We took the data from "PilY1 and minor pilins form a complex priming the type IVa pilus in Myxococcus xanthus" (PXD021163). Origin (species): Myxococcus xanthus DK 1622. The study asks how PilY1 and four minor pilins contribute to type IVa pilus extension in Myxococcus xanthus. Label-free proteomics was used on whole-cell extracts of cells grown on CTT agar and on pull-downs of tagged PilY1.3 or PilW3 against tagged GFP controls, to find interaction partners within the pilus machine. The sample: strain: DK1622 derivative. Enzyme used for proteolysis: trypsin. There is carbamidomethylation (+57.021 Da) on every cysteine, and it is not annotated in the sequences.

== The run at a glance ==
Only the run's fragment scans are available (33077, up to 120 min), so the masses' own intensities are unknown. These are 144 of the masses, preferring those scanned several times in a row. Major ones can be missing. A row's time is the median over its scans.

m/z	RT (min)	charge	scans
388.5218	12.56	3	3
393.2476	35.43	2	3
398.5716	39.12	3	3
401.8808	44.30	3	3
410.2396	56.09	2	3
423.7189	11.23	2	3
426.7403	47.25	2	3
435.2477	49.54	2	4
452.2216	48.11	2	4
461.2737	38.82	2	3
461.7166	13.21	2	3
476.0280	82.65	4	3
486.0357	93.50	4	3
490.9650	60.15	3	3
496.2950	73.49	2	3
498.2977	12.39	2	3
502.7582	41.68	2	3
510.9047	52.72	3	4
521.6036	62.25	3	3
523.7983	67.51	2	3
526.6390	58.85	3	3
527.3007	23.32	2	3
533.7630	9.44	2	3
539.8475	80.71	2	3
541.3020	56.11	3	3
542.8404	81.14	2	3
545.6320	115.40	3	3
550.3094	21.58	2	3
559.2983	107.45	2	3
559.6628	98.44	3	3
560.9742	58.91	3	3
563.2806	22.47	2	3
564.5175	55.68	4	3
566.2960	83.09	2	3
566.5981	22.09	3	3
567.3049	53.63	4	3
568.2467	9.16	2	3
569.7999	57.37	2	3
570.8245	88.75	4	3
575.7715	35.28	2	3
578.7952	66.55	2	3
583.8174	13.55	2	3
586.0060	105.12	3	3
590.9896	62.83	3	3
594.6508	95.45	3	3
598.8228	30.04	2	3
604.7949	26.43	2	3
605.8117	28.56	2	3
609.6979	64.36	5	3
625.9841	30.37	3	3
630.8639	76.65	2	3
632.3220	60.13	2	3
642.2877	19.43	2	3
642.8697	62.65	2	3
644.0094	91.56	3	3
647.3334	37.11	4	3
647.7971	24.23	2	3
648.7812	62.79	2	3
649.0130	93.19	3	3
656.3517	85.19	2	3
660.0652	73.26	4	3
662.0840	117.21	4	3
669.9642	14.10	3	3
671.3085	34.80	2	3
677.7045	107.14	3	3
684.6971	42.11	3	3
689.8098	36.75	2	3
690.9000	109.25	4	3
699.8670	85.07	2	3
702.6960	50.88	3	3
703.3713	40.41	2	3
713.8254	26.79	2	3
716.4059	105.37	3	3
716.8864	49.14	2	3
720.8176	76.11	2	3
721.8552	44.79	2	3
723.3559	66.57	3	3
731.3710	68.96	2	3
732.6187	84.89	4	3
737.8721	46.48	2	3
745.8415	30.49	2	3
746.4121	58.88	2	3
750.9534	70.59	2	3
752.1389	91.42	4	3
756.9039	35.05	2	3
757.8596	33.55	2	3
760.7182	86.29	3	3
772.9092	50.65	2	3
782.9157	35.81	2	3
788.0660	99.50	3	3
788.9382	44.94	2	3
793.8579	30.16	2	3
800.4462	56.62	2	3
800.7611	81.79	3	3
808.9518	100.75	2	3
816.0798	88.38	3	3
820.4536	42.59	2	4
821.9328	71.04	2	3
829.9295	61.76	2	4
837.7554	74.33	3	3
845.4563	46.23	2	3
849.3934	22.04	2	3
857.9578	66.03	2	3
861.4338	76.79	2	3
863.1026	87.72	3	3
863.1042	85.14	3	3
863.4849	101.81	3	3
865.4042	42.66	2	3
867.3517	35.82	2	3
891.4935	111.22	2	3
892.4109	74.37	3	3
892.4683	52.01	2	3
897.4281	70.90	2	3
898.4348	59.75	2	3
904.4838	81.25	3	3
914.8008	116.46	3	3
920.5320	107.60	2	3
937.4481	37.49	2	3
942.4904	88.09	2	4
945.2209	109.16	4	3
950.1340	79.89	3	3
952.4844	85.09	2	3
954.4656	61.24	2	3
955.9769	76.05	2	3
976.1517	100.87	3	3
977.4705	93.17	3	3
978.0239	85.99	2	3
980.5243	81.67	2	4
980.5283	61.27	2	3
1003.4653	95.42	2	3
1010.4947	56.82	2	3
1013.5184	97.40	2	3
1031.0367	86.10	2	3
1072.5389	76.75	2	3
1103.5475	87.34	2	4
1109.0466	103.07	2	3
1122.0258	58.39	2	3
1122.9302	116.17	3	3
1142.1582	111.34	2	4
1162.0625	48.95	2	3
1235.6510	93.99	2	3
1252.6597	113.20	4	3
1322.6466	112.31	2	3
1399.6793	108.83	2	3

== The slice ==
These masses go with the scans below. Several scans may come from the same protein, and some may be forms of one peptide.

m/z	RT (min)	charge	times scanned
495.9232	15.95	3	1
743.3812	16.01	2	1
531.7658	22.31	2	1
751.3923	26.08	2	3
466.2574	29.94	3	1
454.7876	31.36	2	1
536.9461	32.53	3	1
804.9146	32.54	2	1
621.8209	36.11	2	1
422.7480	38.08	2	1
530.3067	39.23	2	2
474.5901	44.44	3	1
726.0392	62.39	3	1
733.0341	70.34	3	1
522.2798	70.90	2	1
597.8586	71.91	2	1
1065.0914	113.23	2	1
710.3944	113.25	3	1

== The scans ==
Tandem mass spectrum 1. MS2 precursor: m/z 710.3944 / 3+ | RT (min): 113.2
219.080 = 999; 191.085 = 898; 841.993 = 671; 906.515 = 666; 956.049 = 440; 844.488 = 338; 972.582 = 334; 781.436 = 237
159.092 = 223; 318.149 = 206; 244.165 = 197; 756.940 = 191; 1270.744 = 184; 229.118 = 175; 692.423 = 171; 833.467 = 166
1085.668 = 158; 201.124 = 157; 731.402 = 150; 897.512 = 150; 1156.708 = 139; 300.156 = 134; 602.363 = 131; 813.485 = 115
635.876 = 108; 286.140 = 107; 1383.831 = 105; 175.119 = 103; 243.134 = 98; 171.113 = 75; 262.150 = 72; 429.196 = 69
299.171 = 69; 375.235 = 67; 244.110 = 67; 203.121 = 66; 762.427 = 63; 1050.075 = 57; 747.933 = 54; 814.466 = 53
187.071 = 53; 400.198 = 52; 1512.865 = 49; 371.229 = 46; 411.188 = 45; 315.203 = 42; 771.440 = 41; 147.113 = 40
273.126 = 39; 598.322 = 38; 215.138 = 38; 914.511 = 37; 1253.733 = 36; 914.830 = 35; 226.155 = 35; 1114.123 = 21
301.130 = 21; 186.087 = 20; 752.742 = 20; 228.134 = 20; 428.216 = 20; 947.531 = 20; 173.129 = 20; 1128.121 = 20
Ions assigned: 175.119 y1 +R, 262.150 y2 +S, 375.235 y3 +L, 602.363 y5 +NL, 731.402 y6 +E, 844.488 y7 +L, 972.582 y8 +K, 1085.668 y9 +L, 1156.708 y10 +A, 1270.744 y11 +N, 635.876 y11++, 1383.831 y12 +L, 692.423 y12++, 1512.865 y13 +E, 756.940 y13++, 813.485 y14++ +L, 841.993 y15++ +G, 906.515 y16++ +E, 956.049 y17++ +V, 219.080 b2 +SM, 318.149 b3 +V, 1253.733 y11-NH3, 747.933 y13-H2O++, 897.512 y16-H2O++, 947.531 y17-NH3++, 191.085 a2, 171.113 int. GL, 173.129 int. LS-CO, 186.087 int. NA, 187.071 int. EG, 201.124 int. LS, 215.138 int. LE-CO, 228.134 int. LN, 229.118 int. VE, 243.134 int. LE, 286.140 int. VEG, 299.171 int. LNA, 300.156 int. EGL, 371.229 int. KLE, 428.216 int. ELNA, 429.196 int. EGLE
Putative IDs:
#1 SMVEGLELNALKLENLLSR - 99%

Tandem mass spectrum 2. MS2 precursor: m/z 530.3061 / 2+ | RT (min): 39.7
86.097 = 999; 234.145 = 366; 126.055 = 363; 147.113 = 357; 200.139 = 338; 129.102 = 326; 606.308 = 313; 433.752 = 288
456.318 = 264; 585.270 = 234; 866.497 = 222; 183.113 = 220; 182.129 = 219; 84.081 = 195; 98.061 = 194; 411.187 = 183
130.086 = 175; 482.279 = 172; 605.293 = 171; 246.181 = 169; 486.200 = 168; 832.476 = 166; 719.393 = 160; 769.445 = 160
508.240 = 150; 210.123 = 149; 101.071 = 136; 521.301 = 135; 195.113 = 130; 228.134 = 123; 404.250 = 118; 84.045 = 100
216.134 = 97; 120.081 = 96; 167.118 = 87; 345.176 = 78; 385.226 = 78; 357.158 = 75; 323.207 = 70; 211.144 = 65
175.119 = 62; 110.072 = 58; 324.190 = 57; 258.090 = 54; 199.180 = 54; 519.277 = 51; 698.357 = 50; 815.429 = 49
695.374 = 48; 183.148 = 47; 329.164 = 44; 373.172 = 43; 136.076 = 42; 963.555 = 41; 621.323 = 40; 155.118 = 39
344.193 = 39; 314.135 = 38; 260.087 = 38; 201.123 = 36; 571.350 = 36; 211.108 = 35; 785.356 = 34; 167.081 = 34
Ions assigned: 147.113 y1 +K, 234.145 y2 +S, 404.250 y4 +GI, 519.277 y5 +D, 606.308 y6 +S, 719.393 y7 +L, 832.476 y8 +L, 228.134 b2 +QV, 129.102 y1-H2O, 130.086 y1-NH3, 216.134 y2-H2O, 210.123 b2-H2O, 211.108 b2-NH3, 323.207 b3-H2O, 324.190 b3-NH3, 695.374 b7-H2O, 101.071 a1, 200.139 a2, 521.301 parent-H2O++, 183.113 int. LS-H2O, 201.123 int. LS, 260.087 int. SDG, 373.172 int. LSDG, 84.045 imm(Q-NH3), 84.081 imm(K-NH3), 86.097 imm(L/I)
Putative IDs:
#1 QVLLSDGISK - 99%

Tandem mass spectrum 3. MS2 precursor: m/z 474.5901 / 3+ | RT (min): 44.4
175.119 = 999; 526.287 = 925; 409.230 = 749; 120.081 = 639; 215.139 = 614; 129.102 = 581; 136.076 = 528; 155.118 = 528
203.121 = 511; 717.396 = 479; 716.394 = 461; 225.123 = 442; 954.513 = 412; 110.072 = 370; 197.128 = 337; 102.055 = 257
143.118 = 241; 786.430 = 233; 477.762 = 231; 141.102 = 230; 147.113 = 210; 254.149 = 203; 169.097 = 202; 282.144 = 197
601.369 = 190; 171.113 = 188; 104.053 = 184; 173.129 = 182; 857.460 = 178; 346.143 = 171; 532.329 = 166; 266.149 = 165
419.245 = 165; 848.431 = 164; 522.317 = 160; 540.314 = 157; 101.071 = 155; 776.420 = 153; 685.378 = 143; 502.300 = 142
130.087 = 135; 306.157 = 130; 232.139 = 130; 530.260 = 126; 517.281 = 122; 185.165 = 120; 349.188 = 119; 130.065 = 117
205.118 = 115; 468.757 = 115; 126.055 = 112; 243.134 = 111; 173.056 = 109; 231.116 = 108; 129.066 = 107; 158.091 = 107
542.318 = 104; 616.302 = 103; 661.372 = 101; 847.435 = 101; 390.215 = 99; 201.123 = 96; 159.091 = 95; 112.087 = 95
Ions assigned: 175.119 y1 +R, 409.230 y3 +PH, 205.118 y3++, 522.317 y4 +I, 685.378 y5 +Y, 786.430 y6 +T, 857.460 y7 +A, 954.513 y8 +P, 477.762 y8++, 526.287 y9++ +P, 243.134 b2 +EL, 158.091 y1-NH3, 468.757 y8-H2O++, 517.281 y9-H2O++, 225.123 b2-H2O, 282.144 b3-H2O, 102.055 a1, 215.139 a2, 101.071 int. GA-CO, 129.066 int. GA, 141.102 int. AP-CO, 143.118 int. LG-CO, 169.097 int. AP, 171.113 int. LG, 266.149 int. APP, 530.260 int. PPATY, 110.072 imm(H), 112.087 imm(R-NH3), 136.076 imm(Y)
Putative IDs:
#1 ELGAPPATYIPHR - 99%
Likely also present: VMDVLVDR (2+), giving 231.116 b2, 346.143 b3, 502.300 y4, 601.369 y5, 716.394 y6, 847.435 y7

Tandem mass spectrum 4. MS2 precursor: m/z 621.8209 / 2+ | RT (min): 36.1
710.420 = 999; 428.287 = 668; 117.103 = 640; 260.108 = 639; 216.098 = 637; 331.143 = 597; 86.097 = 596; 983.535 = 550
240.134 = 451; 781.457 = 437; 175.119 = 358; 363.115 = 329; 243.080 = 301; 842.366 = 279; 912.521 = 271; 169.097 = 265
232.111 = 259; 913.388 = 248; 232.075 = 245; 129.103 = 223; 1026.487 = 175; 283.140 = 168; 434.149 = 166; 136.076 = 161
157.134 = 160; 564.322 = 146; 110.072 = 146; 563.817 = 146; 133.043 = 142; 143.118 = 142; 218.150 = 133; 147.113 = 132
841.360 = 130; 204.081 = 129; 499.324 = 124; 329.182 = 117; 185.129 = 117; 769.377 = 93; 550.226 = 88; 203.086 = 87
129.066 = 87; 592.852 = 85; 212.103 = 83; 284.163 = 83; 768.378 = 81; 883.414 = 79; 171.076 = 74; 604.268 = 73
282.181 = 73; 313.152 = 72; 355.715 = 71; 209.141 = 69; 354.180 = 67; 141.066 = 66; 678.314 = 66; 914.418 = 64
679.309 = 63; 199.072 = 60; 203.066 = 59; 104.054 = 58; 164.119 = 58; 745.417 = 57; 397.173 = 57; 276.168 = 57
Ions assigned: 147.113 y1 +K, 218.150 y2 +A, 428.287 y4 +PL, 499.324 y5 +A, 710.420 y7 +PN, 355.715 y7++, 781.457 y8 +A, 983.535 y10 +AM, 260.108 b2 +VC, 331.143 b3 +A, 129.103 y1-H2O, 232.111 a2, 282.181 int. APL, 283.140 int. APN, 354.180 int. APNA, 363.115 int. CAM, 86.097 imm(L/I), 104.054 imm(M), 133.043 imm(C(cam))
Putative IDs:
#1 VCAMAPNAPLAK - 99%

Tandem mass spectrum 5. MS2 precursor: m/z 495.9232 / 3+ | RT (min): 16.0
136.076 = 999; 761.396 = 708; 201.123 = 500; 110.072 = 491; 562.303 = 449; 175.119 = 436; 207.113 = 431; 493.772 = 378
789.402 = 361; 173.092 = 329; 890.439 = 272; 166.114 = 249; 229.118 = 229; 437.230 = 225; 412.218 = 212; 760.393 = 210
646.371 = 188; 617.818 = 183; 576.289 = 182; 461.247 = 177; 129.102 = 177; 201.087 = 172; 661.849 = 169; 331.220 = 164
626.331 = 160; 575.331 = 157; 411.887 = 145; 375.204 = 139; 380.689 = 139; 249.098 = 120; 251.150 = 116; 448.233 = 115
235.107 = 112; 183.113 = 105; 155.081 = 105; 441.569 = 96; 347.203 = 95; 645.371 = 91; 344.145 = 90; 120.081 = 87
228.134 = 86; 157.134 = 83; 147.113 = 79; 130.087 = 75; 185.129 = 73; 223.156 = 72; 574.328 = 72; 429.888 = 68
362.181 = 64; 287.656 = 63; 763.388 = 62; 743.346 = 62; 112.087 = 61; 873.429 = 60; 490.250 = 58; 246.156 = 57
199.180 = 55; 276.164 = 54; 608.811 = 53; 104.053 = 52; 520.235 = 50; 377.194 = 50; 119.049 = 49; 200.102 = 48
Ions assigned: 175.119 y1 +R, 331.220 y2 +R, 166.114 y2++, 287.656 y4++ +QD, 380.689 y6++ +GE, 437.230 y7++ +I, 493.772 y8++ +L, 562.303 y9++ +H, 375.204 y9+++, 626.331 y10++ +Q, 661.849 y11++ +A, 441.569 y11+++, 235.107 b2 +YA, 743.346 y6-NH3, 617.818 y10-NH3++, 207.113 a2, 490.250 parent-NH3+++, 200.102 int. AQ, 223.156 int. HL-CO, 251.150 int. HL, 110.072 imm(H), 112.087 imm(R-NH3), 136.076 imm(Y)
Putative IDs:
#1 YAQHLIGEQDRR - 99%
Likely also present: VEDALNATR (2+), giving 229.118 b2, 276.164 y2, 344.145 b3, 347.203 y3, 461.247 y4, 574.328 y5, 645.371 y6, 760.393 y7

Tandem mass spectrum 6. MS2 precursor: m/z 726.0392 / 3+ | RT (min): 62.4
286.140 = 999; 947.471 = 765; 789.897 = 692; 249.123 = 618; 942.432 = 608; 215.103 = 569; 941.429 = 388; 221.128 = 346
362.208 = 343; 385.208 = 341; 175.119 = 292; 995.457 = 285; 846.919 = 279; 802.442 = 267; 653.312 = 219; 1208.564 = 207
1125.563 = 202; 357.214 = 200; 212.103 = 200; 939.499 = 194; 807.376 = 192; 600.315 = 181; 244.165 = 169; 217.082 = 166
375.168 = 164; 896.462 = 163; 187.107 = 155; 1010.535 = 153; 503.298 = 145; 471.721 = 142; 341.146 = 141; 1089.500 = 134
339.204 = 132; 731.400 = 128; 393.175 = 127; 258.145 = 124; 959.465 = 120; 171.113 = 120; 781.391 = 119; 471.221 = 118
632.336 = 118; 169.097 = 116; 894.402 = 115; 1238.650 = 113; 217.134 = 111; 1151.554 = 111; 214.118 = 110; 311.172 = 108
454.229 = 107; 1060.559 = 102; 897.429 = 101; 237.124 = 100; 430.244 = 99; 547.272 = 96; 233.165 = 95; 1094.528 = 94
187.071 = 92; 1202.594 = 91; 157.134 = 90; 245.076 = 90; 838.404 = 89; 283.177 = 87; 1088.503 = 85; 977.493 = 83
Ions assigned: 175.119 y1 +R, 503.298 y4 +SLQ, 632.336 y5 +E, 731.400 y6 +V, 802.442 y7 +A, 939.499 y8 +H, 1010.535 y9 +A, 1125.563 y10 +D, 1238.650 y11 +L, 789.897 y14++ +PNE, 846.919 y15++ +N, 215.103 b2 +VD, 286.140 b3 +A, 385.208 b4 +V, 781.391 y14-NH3++, 838.404 y15-NH3++, 187.107 a2, 258.145 a3, 357.214 a4, 311.172 int. VNP, 341.146 int. PNE, 454.229 int. PNEL
Putative IDs:
#1 VDAVVNPNELDAHAVESLQR - 99%

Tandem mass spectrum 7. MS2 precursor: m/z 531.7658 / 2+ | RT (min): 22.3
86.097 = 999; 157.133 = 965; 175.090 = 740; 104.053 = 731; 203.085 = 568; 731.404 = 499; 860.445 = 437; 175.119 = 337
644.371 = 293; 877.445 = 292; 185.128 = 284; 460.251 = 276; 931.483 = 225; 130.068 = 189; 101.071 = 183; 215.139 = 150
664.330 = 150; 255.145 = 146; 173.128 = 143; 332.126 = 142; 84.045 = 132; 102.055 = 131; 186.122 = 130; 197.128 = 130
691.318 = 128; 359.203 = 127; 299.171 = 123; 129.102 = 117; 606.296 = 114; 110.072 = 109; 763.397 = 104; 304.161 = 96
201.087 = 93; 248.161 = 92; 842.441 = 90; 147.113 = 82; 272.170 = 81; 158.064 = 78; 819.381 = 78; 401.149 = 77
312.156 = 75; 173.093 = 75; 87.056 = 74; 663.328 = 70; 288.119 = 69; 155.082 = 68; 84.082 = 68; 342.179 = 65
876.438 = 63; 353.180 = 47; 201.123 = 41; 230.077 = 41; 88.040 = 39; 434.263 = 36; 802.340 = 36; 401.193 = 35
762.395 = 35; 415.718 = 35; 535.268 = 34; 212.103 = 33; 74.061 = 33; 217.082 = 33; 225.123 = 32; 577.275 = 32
Ions assigned: 175.119 y1 +R, 272.170 y2 +P, 359.203 y3 +S, 460.251 y4 +T, 644.371 y6 +LA, 731.404 y7 +S, 860.445 y8 +E, 931.483 y9 +A, 203.085 b2 +MA, 332.126 b3 +E, 255.145 y2-NH3, 342.179 y3-NH3, 842.441 y8-H2O, 401.149 b4-H2O, 175.090 a2, 155.082 int. AT-H2O, 173.093 int. AT, 173.128 int. SL-CO, 201.087 int. AE, 201.123 int. SL, 217.082 int. ES, 288.119 int. AES, 74.061 imm(T), 84.045 imm(E-H2O), 86.097 imm(L/I), 102.055 imm(E), 104.053 imm(M)
Putative IDs:
#1 MAESLATSPR - 99%
Likely also present: AINVNDSVTK (2+), giving 147.113 y1, 185.128 b2, 248.161 y2, 299.171 b3, 434.263 y4, 663.328 y6, 762.395 y7, 876.438 y8

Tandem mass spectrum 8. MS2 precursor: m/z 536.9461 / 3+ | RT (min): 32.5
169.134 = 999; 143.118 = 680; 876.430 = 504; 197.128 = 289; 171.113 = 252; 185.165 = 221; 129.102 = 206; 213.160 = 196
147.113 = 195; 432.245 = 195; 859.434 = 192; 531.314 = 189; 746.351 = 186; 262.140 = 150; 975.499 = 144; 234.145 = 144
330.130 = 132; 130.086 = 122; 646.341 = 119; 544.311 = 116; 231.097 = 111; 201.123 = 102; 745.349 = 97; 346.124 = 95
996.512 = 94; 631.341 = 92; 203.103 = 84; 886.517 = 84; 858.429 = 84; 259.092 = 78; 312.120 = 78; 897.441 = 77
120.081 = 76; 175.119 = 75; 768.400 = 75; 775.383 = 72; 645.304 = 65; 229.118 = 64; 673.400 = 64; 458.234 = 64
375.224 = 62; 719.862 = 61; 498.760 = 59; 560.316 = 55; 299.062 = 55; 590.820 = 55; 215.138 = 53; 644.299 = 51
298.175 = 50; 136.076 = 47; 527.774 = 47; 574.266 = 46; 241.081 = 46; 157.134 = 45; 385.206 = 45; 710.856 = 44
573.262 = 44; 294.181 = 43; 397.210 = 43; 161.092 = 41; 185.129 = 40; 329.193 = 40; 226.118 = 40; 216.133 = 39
Ions assigned: 147.113 y1 +K, 234.145 y2 +S, 544.311 y5 +PNV, 631.341 y6 +S, 768.400 y7 +H, 897.441 y8 +E, 996.512 y9 +V, 498.760 y9++, 590.820 y11++ +AI, 719.862 y13++ +EE, 171.113 b2 +AV, 129.102 y1-H2O, 130.086 y1-NH3, 216.133 y2-H2O, 646.341 y12-H2O++, 710.856 y13-H2O++, 143.118 a2, 312.120 int. EEA-H2O, 330.130 int. EEA
Putative IDs:
#1 AVEEAIVEHSPNVSK - 99%

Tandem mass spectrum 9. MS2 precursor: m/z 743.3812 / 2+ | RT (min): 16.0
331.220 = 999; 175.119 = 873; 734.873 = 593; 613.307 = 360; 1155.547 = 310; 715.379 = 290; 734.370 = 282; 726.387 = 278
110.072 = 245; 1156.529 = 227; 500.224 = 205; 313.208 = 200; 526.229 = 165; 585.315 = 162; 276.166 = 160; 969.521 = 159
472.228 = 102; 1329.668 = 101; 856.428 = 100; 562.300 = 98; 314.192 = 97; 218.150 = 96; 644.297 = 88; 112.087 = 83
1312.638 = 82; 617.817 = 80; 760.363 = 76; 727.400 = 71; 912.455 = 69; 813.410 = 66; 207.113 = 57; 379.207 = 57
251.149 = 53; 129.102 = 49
Same neutral mass as scan 5, at another charge and at about the same time. The peaks in common include scan 5's y1, y2 and y9++.
Ions assigned: 175.119 y1 +R, 331.220 y2 +R, 760.363 y6, 562.300 y9++ +HLI, 500.224 b4, 613.307 b5 +L, 726.387 b6 +I, 912.455 b8 +GE, 1155.547 b10 +QD, 313.208 y2-H2O, 314.192 y2-NH3, 856.428 y7-NH3, 969.521 y8-NH3, 617.817 y10-NH3++, 207.113 a2, 472.228 a4, 585.315 a5, 734.370 parent-H2O++, 734.873 parent-NH3++, 251.149 int. HL, 379.207 int. QHL, 110.072 imm(H), 112.087 imm(R-NH3)
Putative IDs:
#1 YAQHLIGEQDRR - 99%

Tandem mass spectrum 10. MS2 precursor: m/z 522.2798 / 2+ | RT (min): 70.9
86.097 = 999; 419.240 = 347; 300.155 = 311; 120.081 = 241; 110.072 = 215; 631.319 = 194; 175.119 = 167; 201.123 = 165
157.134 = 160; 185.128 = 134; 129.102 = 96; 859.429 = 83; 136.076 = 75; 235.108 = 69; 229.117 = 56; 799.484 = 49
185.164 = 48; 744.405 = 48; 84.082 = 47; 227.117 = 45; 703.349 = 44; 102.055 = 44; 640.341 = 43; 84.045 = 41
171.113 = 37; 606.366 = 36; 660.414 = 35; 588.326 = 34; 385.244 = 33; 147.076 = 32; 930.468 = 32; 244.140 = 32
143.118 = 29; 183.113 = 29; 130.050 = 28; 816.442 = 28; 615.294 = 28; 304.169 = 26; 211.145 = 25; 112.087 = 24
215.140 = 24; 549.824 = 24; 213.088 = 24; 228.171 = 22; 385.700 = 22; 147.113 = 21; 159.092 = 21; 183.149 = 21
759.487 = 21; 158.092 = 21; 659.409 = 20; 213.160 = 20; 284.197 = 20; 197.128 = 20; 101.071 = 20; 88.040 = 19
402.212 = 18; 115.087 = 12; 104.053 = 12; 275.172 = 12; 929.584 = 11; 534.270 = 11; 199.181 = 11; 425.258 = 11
Ions assigned: 175.119 y1 +R, 419.240 y3 +PF, 534.270 y4 +D, 631.319 y5 +P, 744.405 y6 +L, 859.429 y7 +D, 930.468 y8 +A, 185.128 b2 +LA, 300.155 b3 +D, 158.092 y1-NH3, 402.212 y3-NH3, 157.134 a2, 183.149 int. LP-CO, 201.123 int. DL-CO, 211.145 int. LP, 213.088 int. PD, 229.117 int. DL, 86.097 imm(L/I), 88.040 imm(D), 112.087 imm(R-NH3), 120.081 imm(F)
Putative IDs:
#1 LADLPDPFR - 99%

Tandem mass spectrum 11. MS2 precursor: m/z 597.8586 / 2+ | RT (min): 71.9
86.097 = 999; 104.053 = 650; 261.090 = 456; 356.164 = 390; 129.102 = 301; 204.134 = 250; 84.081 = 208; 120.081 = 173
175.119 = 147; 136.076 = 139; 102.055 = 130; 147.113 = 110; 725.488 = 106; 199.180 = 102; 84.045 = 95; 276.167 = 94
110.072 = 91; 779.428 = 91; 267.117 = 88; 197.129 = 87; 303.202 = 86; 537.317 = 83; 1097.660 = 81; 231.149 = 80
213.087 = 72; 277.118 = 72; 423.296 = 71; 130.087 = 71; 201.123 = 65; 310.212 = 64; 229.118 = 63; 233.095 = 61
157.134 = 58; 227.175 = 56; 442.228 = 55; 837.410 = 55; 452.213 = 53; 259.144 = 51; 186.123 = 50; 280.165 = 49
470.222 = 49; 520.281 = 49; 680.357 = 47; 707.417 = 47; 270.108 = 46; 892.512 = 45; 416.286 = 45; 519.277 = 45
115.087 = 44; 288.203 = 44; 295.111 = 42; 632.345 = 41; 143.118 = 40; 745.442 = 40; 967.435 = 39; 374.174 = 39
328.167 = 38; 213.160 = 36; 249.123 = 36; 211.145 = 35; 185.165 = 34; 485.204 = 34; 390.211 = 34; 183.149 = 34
Ions assigned: 147.113 y1 +K, 204.134 y2 +G, 303.202 y3 +V, 416.286 y4 +L, 725.488 y7 +PIV, 1097.660 y11, 213.087 b2 +PD, 270.108 b3 +G, 470.222 b5 +SL, 680.357 b7 +PI, 779.428 b8 +V, 892.512 b9 +L, 129.102 y1-H2O, 130.087 y1-NH3, 186.123 y2-H2O, 452.213 b5-H2O, 442.228 a5, 310.212 int. PIV, 423.296 int. LPIV, 84.081 imm(K-NH3), 86.097 imm(L/I)
Putative IDs:
#1 PDGSLPIVLVGK - 99%

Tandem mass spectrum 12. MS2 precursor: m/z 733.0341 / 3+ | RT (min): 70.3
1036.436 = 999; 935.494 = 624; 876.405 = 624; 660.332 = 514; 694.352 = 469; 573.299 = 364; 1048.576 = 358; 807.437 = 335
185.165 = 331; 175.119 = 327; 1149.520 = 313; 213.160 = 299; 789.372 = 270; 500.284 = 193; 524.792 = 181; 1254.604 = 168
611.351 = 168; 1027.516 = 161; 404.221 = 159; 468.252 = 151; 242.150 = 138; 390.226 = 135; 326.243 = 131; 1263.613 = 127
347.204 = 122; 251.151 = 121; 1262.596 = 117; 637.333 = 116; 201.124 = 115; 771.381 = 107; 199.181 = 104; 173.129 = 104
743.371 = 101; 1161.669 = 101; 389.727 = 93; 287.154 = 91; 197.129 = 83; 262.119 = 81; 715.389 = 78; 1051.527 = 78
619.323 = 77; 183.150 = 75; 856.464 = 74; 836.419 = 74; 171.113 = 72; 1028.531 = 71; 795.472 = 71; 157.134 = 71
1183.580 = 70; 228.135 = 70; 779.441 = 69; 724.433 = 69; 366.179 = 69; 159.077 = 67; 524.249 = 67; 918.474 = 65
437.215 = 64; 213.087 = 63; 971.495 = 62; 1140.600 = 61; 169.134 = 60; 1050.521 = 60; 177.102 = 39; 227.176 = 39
Ions assigned: 175.119 y1 +R, 347.204 y3 +TA, 573.299 y5 +PE, 287.154 y5++, 660.332 y6 +S, 789.372 y7 +E, 876.405 y8 +S, 1036.436 y9 +C, 1149.520 y10 +L, 1262.596 y11 +L, 251.151 b2 +LH, 366.179 b3 +D, 437.215 b4 +A, 524.249 b5 +S, 637.333 b6 +L, 694.352 b7 +G, 807.437 b8 +L, 404.221 b8++, 935.494 b9 +Q, 468.252 b9++, 1048.576 b10 +L, 524.792 b10++, 1161.669 b11 +L, 743.371 y13-H2O++, 619.323 b6-H2O, 918.474 b9-NH3, 779.441 a8, 159.077 int. AS, 171.113 int. LG, 173.129 int. SL-CO, 199.181 int. LL-CO, 201.124 int. SL, 227.176 int. LL, 242.150 int. LQ
Putative IDs:
#1 LHDASLGLQLLCSESPETAR - 99%

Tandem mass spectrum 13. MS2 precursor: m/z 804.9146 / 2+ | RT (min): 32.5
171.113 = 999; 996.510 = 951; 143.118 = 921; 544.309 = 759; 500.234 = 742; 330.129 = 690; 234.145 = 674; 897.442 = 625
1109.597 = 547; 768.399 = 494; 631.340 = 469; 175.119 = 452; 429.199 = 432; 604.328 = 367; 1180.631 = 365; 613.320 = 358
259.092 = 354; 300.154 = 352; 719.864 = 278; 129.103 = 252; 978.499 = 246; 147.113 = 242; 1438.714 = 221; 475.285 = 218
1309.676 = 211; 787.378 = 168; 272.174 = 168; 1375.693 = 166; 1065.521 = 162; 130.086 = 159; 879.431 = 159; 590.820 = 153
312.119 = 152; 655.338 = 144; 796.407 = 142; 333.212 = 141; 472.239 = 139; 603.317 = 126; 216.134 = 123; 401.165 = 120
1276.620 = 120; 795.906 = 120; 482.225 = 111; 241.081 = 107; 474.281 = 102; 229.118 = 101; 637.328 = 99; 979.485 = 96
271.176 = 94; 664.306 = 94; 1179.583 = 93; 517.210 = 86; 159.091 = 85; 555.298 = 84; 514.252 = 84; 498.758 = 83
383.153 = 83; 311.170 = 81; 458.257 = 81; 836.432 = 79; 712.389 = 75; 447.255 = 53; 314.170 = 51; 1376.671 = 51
The same neutral mass as scan 8, in a different charge state and at about the same time. The peaks in common include scan 8's y5, y6, y7, y8, y9, y9++, y11++ and y13++.
Ions assigned: 147.113 y1 +K, 234.145 y2 +S, 333.212 y3 +V, 447.255 y4 +N, 544.309 y5 +P, 631.340 y6 +S, 768.399 y7 +H, 897.442 y8 +E, 996.510 y9 +V, 498.758 y9++, 1109.597 y10 +I, 555.298 y10++, 1180.631 y11 +A, 590.820 y11++, 1309.676 y12 +E, 655.338 y12++, 1438.714 y13 +E, 719.864 y13++, 171.113 b2 +AV, 300.154 b3 +E, 429.199 b4 +E, 500.234 b5 +A, 613.320 b6 +I, 712.389 b7 +V, 1065.521 b10 +EHS, 1276.620 b12 +PN, 1375.693 b13 +V, 129.103 y1-H2O, 130.086 y1-NH3, 216.134 y2-H2O, 879.431 y8-H2O, 979.485 y9-NH3, 482.225 b5-H2O, 143.118 a2, 472.239 a5, 795.906 parent-H2O++, 796.407 parent-NH3++, 229.118 int. VE, 241.081 int. EE-H2O, 259.092 int. EE, 311.170 int. PNV, 312.119 int. EEA-H2O, 314.170 int. EAI, 330.129 int. EEA
Putative IDs:
#1 AVEEAIVEHSPNVSK - 99%

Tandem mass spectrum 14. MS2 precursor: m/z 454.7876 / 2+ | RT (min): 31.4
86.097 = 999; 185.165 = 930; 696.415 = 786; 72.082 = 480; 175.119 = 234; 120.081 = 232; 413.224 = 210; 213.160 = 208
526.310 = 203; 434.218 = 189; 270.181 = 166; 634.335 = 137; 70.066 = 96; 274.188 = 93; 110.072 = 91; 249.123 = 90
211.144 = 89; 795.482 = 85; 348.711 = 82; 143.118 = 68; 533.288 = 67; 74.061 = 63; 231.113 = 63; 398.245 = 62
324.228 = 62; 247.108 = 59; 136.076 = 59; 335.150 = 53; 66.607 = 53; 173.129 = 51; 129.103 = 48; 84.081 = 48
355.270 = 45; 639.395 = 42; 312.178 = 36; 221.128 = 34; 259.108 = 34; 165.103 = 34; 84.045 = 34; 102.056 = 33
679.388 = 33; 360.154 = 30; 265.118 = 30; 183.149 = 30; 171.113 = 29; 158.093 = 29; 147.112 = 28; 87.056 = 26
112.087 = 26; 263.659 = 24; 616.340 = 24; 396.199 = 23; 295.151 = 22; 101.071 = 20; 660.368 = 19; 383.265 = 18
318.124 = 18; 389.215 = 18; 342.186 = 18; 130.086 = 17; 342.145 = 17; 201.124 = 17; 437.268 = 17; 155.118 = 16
Ions assigned: 175.119 y1 +R, 312.178 y2 +H, 413.224 y3 +T, 526.310 y4 +I, 263.659 y4++, 639.395 y5 +L, 696.415 y6 +G, 348.711 y6++, 795.482 y7 +V, 398.245 y7++, 213.160 b2 +LV, 270.181 b3 +G, 383.265 b4 +L, 158.093 y1-NH3, 295.151 y2-NH3, 396.199 y3-NH3, 679.388 y6-NH3, 185.165 a2, 355.270 a4, 143.118 int. GL-CO, 171.113 int. GL, 72.082 imm(V), 74.061 imm(T), 86.097 imm(L/I), 110.072 imm(H), 112.087 imm(R-NH3)
Putative IDs:
#1 LVGLITHR - 99%

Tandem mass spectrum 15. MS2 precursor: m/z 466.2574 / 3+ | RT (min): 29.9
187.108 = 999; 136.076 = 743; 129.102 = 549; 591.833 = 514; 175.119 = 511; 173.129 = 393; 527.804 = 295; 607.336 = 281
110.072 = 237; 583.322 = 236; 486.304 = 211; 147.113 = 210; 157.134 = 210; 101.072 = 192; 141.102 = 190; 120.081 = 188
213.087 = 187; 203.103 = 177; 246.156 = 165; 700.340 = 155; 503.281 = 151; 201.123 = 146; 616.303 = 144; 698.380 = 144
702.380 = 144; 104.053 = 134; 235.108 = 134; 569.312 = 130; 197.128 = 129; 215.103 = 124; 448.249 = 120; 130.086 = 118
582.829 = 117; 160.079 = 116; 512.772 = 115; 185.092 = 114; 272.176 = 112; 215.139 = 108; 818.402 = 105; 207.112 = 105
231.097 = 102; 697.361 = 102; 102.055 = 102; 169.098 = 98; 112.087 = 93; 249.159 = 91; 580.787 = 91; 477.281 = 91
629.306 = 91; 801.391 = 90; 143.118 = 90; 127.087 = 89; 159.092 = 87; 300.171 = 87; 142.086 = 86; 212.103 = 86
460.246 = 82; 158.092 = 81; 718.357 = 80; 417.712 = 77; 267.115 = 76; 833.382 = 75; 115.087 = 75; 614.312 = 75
Ions assigned: 175.119 y1 +R, 486.304 y4 +TPL, 698.380 y6 +PD, 477.281 y8++ +VR, 527.804 y9++ +T, 591.833 y10++ +Q, 215.103 b2 +DV, 158.092 y1-NH3, 583.322 y5-H2O, 582.829 y10-H2O++, 187.108 a2, 101.072 imm(Q), 112.087 imm(R-NH3)
Putative IDs:
#1 DVQTVRPDTPLR - 99%

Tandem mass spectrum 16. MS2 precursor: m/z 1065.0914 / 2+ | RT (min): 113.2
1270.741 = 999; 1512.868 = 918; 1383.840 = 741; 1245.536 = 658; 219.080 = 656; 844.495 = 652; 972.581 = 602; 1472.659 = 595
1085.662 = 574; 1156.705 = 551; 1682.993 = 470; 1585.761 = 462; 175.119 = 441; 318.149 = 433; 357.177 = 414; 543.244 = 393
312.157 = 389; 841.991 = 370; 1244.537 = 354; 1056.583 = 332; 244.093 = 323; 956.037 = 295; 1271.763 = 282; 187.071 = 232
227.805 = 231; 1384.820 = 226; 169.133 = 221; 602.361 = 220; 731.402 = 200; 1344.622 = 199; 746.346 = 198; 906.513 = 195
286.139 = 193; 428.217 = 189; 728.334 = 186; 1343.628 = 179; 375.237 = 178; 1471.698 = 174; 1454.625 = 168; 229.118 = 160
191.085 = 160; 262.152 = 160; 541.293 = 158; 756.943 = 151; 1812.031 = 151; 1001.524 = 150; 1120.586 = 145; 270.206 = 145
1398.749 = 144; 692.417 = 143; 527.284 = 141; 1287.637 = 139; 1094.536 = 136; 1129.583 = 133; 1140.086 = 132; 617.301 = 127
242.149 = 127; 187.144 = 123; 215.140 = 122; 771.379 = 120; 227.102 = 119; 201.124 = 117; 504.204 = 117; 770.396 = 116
The same neutral mass as scan 1, at another charge and at about the same time. Recurring here: that scan's y11, y12, y12++, y13, y13++, y15++, y16++ and y17++.
Ions assigned: 175.119 y1 +R, 262.152 y2 +S, 375.237 y3 +L, 602.361 y5 +NL, 731.402 y6 +E, 844.495 y7 +L, 972.581 y8 +K, 1085.662 y9 +L, 1156.705 y10 +A, 1270.741 y11 +N, 1383.840 y12 +L, 692.417 y12++, 1512.868 y13 +E, 756.943 y13++, 1682.993 y15 +GL, 841.991 y15++, 1812.031 y16 +E, 906.513 y16++, 956.037 y17++ +V, 219.080 b2 +SM, 318.149 b3 +V, 504.204 b5 +EG, 617.301 b6 +L, 746.346 b7 +E, 1398.749 b13, 728.334 b7-H2O, 191.085 a2, 1056.583 parent-NH3++, 187.071 int. EG, 201.124 int. LS, 229.118 int. VE, 244.093 int. EN, 286.139 int. VEG, 357.177 int. ELN, 428.217 int. ELNA
Putative IDs:
#1 SMVEGLELNALKLENLLSR - 90%

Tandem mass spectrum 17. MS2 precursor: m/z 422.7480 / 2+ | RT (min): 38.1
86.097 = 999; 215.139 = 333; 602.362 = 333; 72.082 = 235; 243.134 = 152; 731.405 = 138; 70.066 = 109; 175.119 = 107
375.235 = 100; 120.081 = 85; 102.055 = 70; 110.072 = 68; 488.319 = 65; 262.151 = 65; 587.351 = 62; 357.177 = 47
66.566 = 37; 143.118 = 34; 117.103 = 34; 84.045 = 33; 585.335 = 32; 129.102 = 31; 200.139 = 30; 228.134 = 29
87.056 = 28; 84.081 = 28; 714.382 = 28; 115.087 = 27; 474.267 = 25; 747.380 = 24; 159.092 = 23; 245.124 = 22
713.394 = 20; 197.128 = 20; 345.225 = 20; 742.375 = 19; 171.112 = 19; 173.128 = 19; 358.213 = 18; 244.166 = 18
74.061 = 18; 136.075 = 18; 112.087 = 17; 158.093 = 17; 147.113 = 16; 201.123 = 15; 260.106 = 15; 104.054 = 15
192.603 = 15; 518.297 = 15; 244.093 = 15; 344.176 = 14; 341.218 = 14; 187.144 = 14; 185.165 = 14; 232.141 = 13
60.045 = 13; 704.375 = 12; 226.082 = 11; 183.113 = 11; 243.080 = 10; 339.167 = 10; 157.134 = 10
Compared with scan 1, this peptide measures about 1284.68 Da lighter. The peaks in common include that scan's y1, y2, y3, y5 and y6.
Ions assigned: 175.119 y1 +R, 262.151 y2 +S, 375.235 y3 +L, 488.319 y4 +L, 602.362 y5 +N, 731.405 y6 +E, 243.134 b2 +LE, 357.177 b3 +N, 158.093 y1-NH3, 245.124 y2-NH3, 585.335 y5-NH3, 713.394 y6-H2O, 714.382 y6-NH3, 339.167 b3-H2O, 215.139 a2, 173.128 int. LS-CO, 183.113 int. LS-H2O, 200.139 int. NL-CO, 201.123 int. LS, 226.082 int. EN-H2O, 228.134 int. NL, 244.093 int. EN, 341.218 int. NLL, 60.045 imm(S), 84.045 imm(E-H2O), 86.097 imm(L/I), 87.056 imm(N), 102.055 imm(E), 112.087 imm(R-NH3)
Putative IDs:
#1 LENLLSR - 99%

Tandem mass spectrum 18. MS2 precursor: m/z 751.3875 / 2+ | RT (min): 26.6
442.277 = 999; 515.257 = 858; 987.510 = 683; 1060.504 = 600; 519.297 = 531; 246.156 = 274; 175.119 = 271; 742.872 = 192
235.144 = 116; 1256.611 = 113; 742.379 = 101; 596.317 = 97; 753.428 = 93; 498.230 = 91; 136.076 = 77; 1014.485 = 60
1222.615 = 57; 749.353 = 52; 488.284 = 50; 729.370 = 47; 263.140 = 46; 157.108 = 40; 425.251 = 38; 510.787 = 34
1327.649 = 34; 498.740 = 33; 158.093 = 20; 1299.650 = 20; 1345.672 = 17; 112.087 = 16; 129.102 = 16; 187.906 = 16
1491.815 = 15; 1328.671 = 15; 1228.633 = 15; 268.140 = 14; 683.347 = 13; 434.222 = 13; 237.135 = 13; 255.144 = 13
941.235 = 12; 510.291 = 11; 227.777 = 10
Ions assigned: 175.119 y1 +R, 246.156 y2 +A, 488.284 y4 +LE, 987.510 y9, 515.257 b5, 683.347 b7 +PA, 1014.485 b10 +TTE, 1256.611 b12 +LE, 1327.649 b13 +A, 157.108 y1-H2O, 158.093 y1-NH3, 498.230 b5-NH3, 434.222 b9-H2O++, 498.740 b10-H2O++, 1299.650 a13, 742.379 parent-H2O++, 742.872 parent-NH3++, 112.087 imm(R-NH3)
Putative IDs:
#1 RGSVDPATTELEAR - 90%
Likely also present: YVSDQRPVDGPLR (2+), giving 263.140 b2, 442.277 y4, 749.353 b6, 753.428 y7, 1060.504 b9

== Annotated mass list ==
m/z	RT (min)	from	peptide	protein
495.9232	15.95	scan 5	YAQHLIGEQDRR	CBS domain protein (Q1D4L2)
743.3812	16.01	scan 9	YAQHLIGEQDRR	CBS domain protein (Q1D4L2)
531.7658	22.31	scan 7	MAESLATSPR	Penicillin-binding protein activator LpoB (Q1D0K1)
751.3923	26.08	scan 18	RGSVDPATTELEAR	MotA/TolQ/ExbB proton channel family protein (Q1D811)
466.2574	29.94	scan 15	DVQTVRPDTPLR	CBS domain protein (Q1D4L2)
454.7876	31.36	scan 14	LVGLITHR	CBS domain protein (Q1D4L2)
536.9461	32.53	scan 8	AVEEAIVEHSPNVSK	MotA/TolQ/ExbB proton channel family protein (Q1D811)
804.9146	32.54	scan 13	AVEEAIVEHSPNVSK	MotA/TolQ/ExbB proton channel family protein (Q1D811)
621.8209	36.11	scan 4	VCAMAPNAPLAK	MotA/TolQ/ExbB proton channel family protein (Q1D811)
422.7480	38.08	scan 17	LENLLSR	MotA/TolQ/ExbB proton channel family protein (Q1D811)
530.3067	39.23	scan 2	QVLLSDGISK	MotA/TolQ/ExbB proton channel family protein (Q1D811)
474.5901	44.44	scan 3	ELGAPPATYIPHR	recJ
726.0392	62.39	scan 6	VDAVVNPNELDAHAVESLQR	recJ
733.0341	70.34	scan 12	LHDASLGLQLLCSESPETAR	recJ
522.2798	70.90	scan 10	LADLPDPFR	recJ
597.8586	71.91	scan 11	PDGSLPIVLVGK	Penicillin-binding protein activator LpoB (Q1D0K1)
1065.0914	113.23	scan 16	SMVEGLELNALKLENLLSR	MotA/TolQ/ExbB proton channel family protein (Q1D811)
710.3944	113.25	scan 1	SMVEGLELNALKLENLLSR	MotA/TolQ/ExbB proton channel family protein (Q1D811)

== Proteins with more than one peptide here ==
- Scans 1, 2, 4, 8, 13, 16, 17 and 18: 6 peptides of MotA/TolQ/ExbB proton channel family protein (MXAN_3003, Q1D811). These scans cover residues 105-116, 135-149, 189-198 and 226-258 of its 260 residues.
- Scans 3, 6, 10 and 12: 4 peptides of Single-stranded-DNA-specific exonuclease RecJ (recJ, Q1D3B9). These scans cover residues 52-60, 104-116, 301-320 and 462-481 of its 573 residues.
- Scans 5, 9, 14 and 15: 3 peptides of CBS domain protein (MXAN_4236, Q1D4L2). These scans cover residues 44-51, 78-89 and 124-135 of its 143 residues.
- Scans 7 and 11: 2 peptides of Penicillin-binding protein activator LpoB (MXAN_5684, Q1D0K1). These scans cover residues 55-64 and 70-81 of its 202 residues.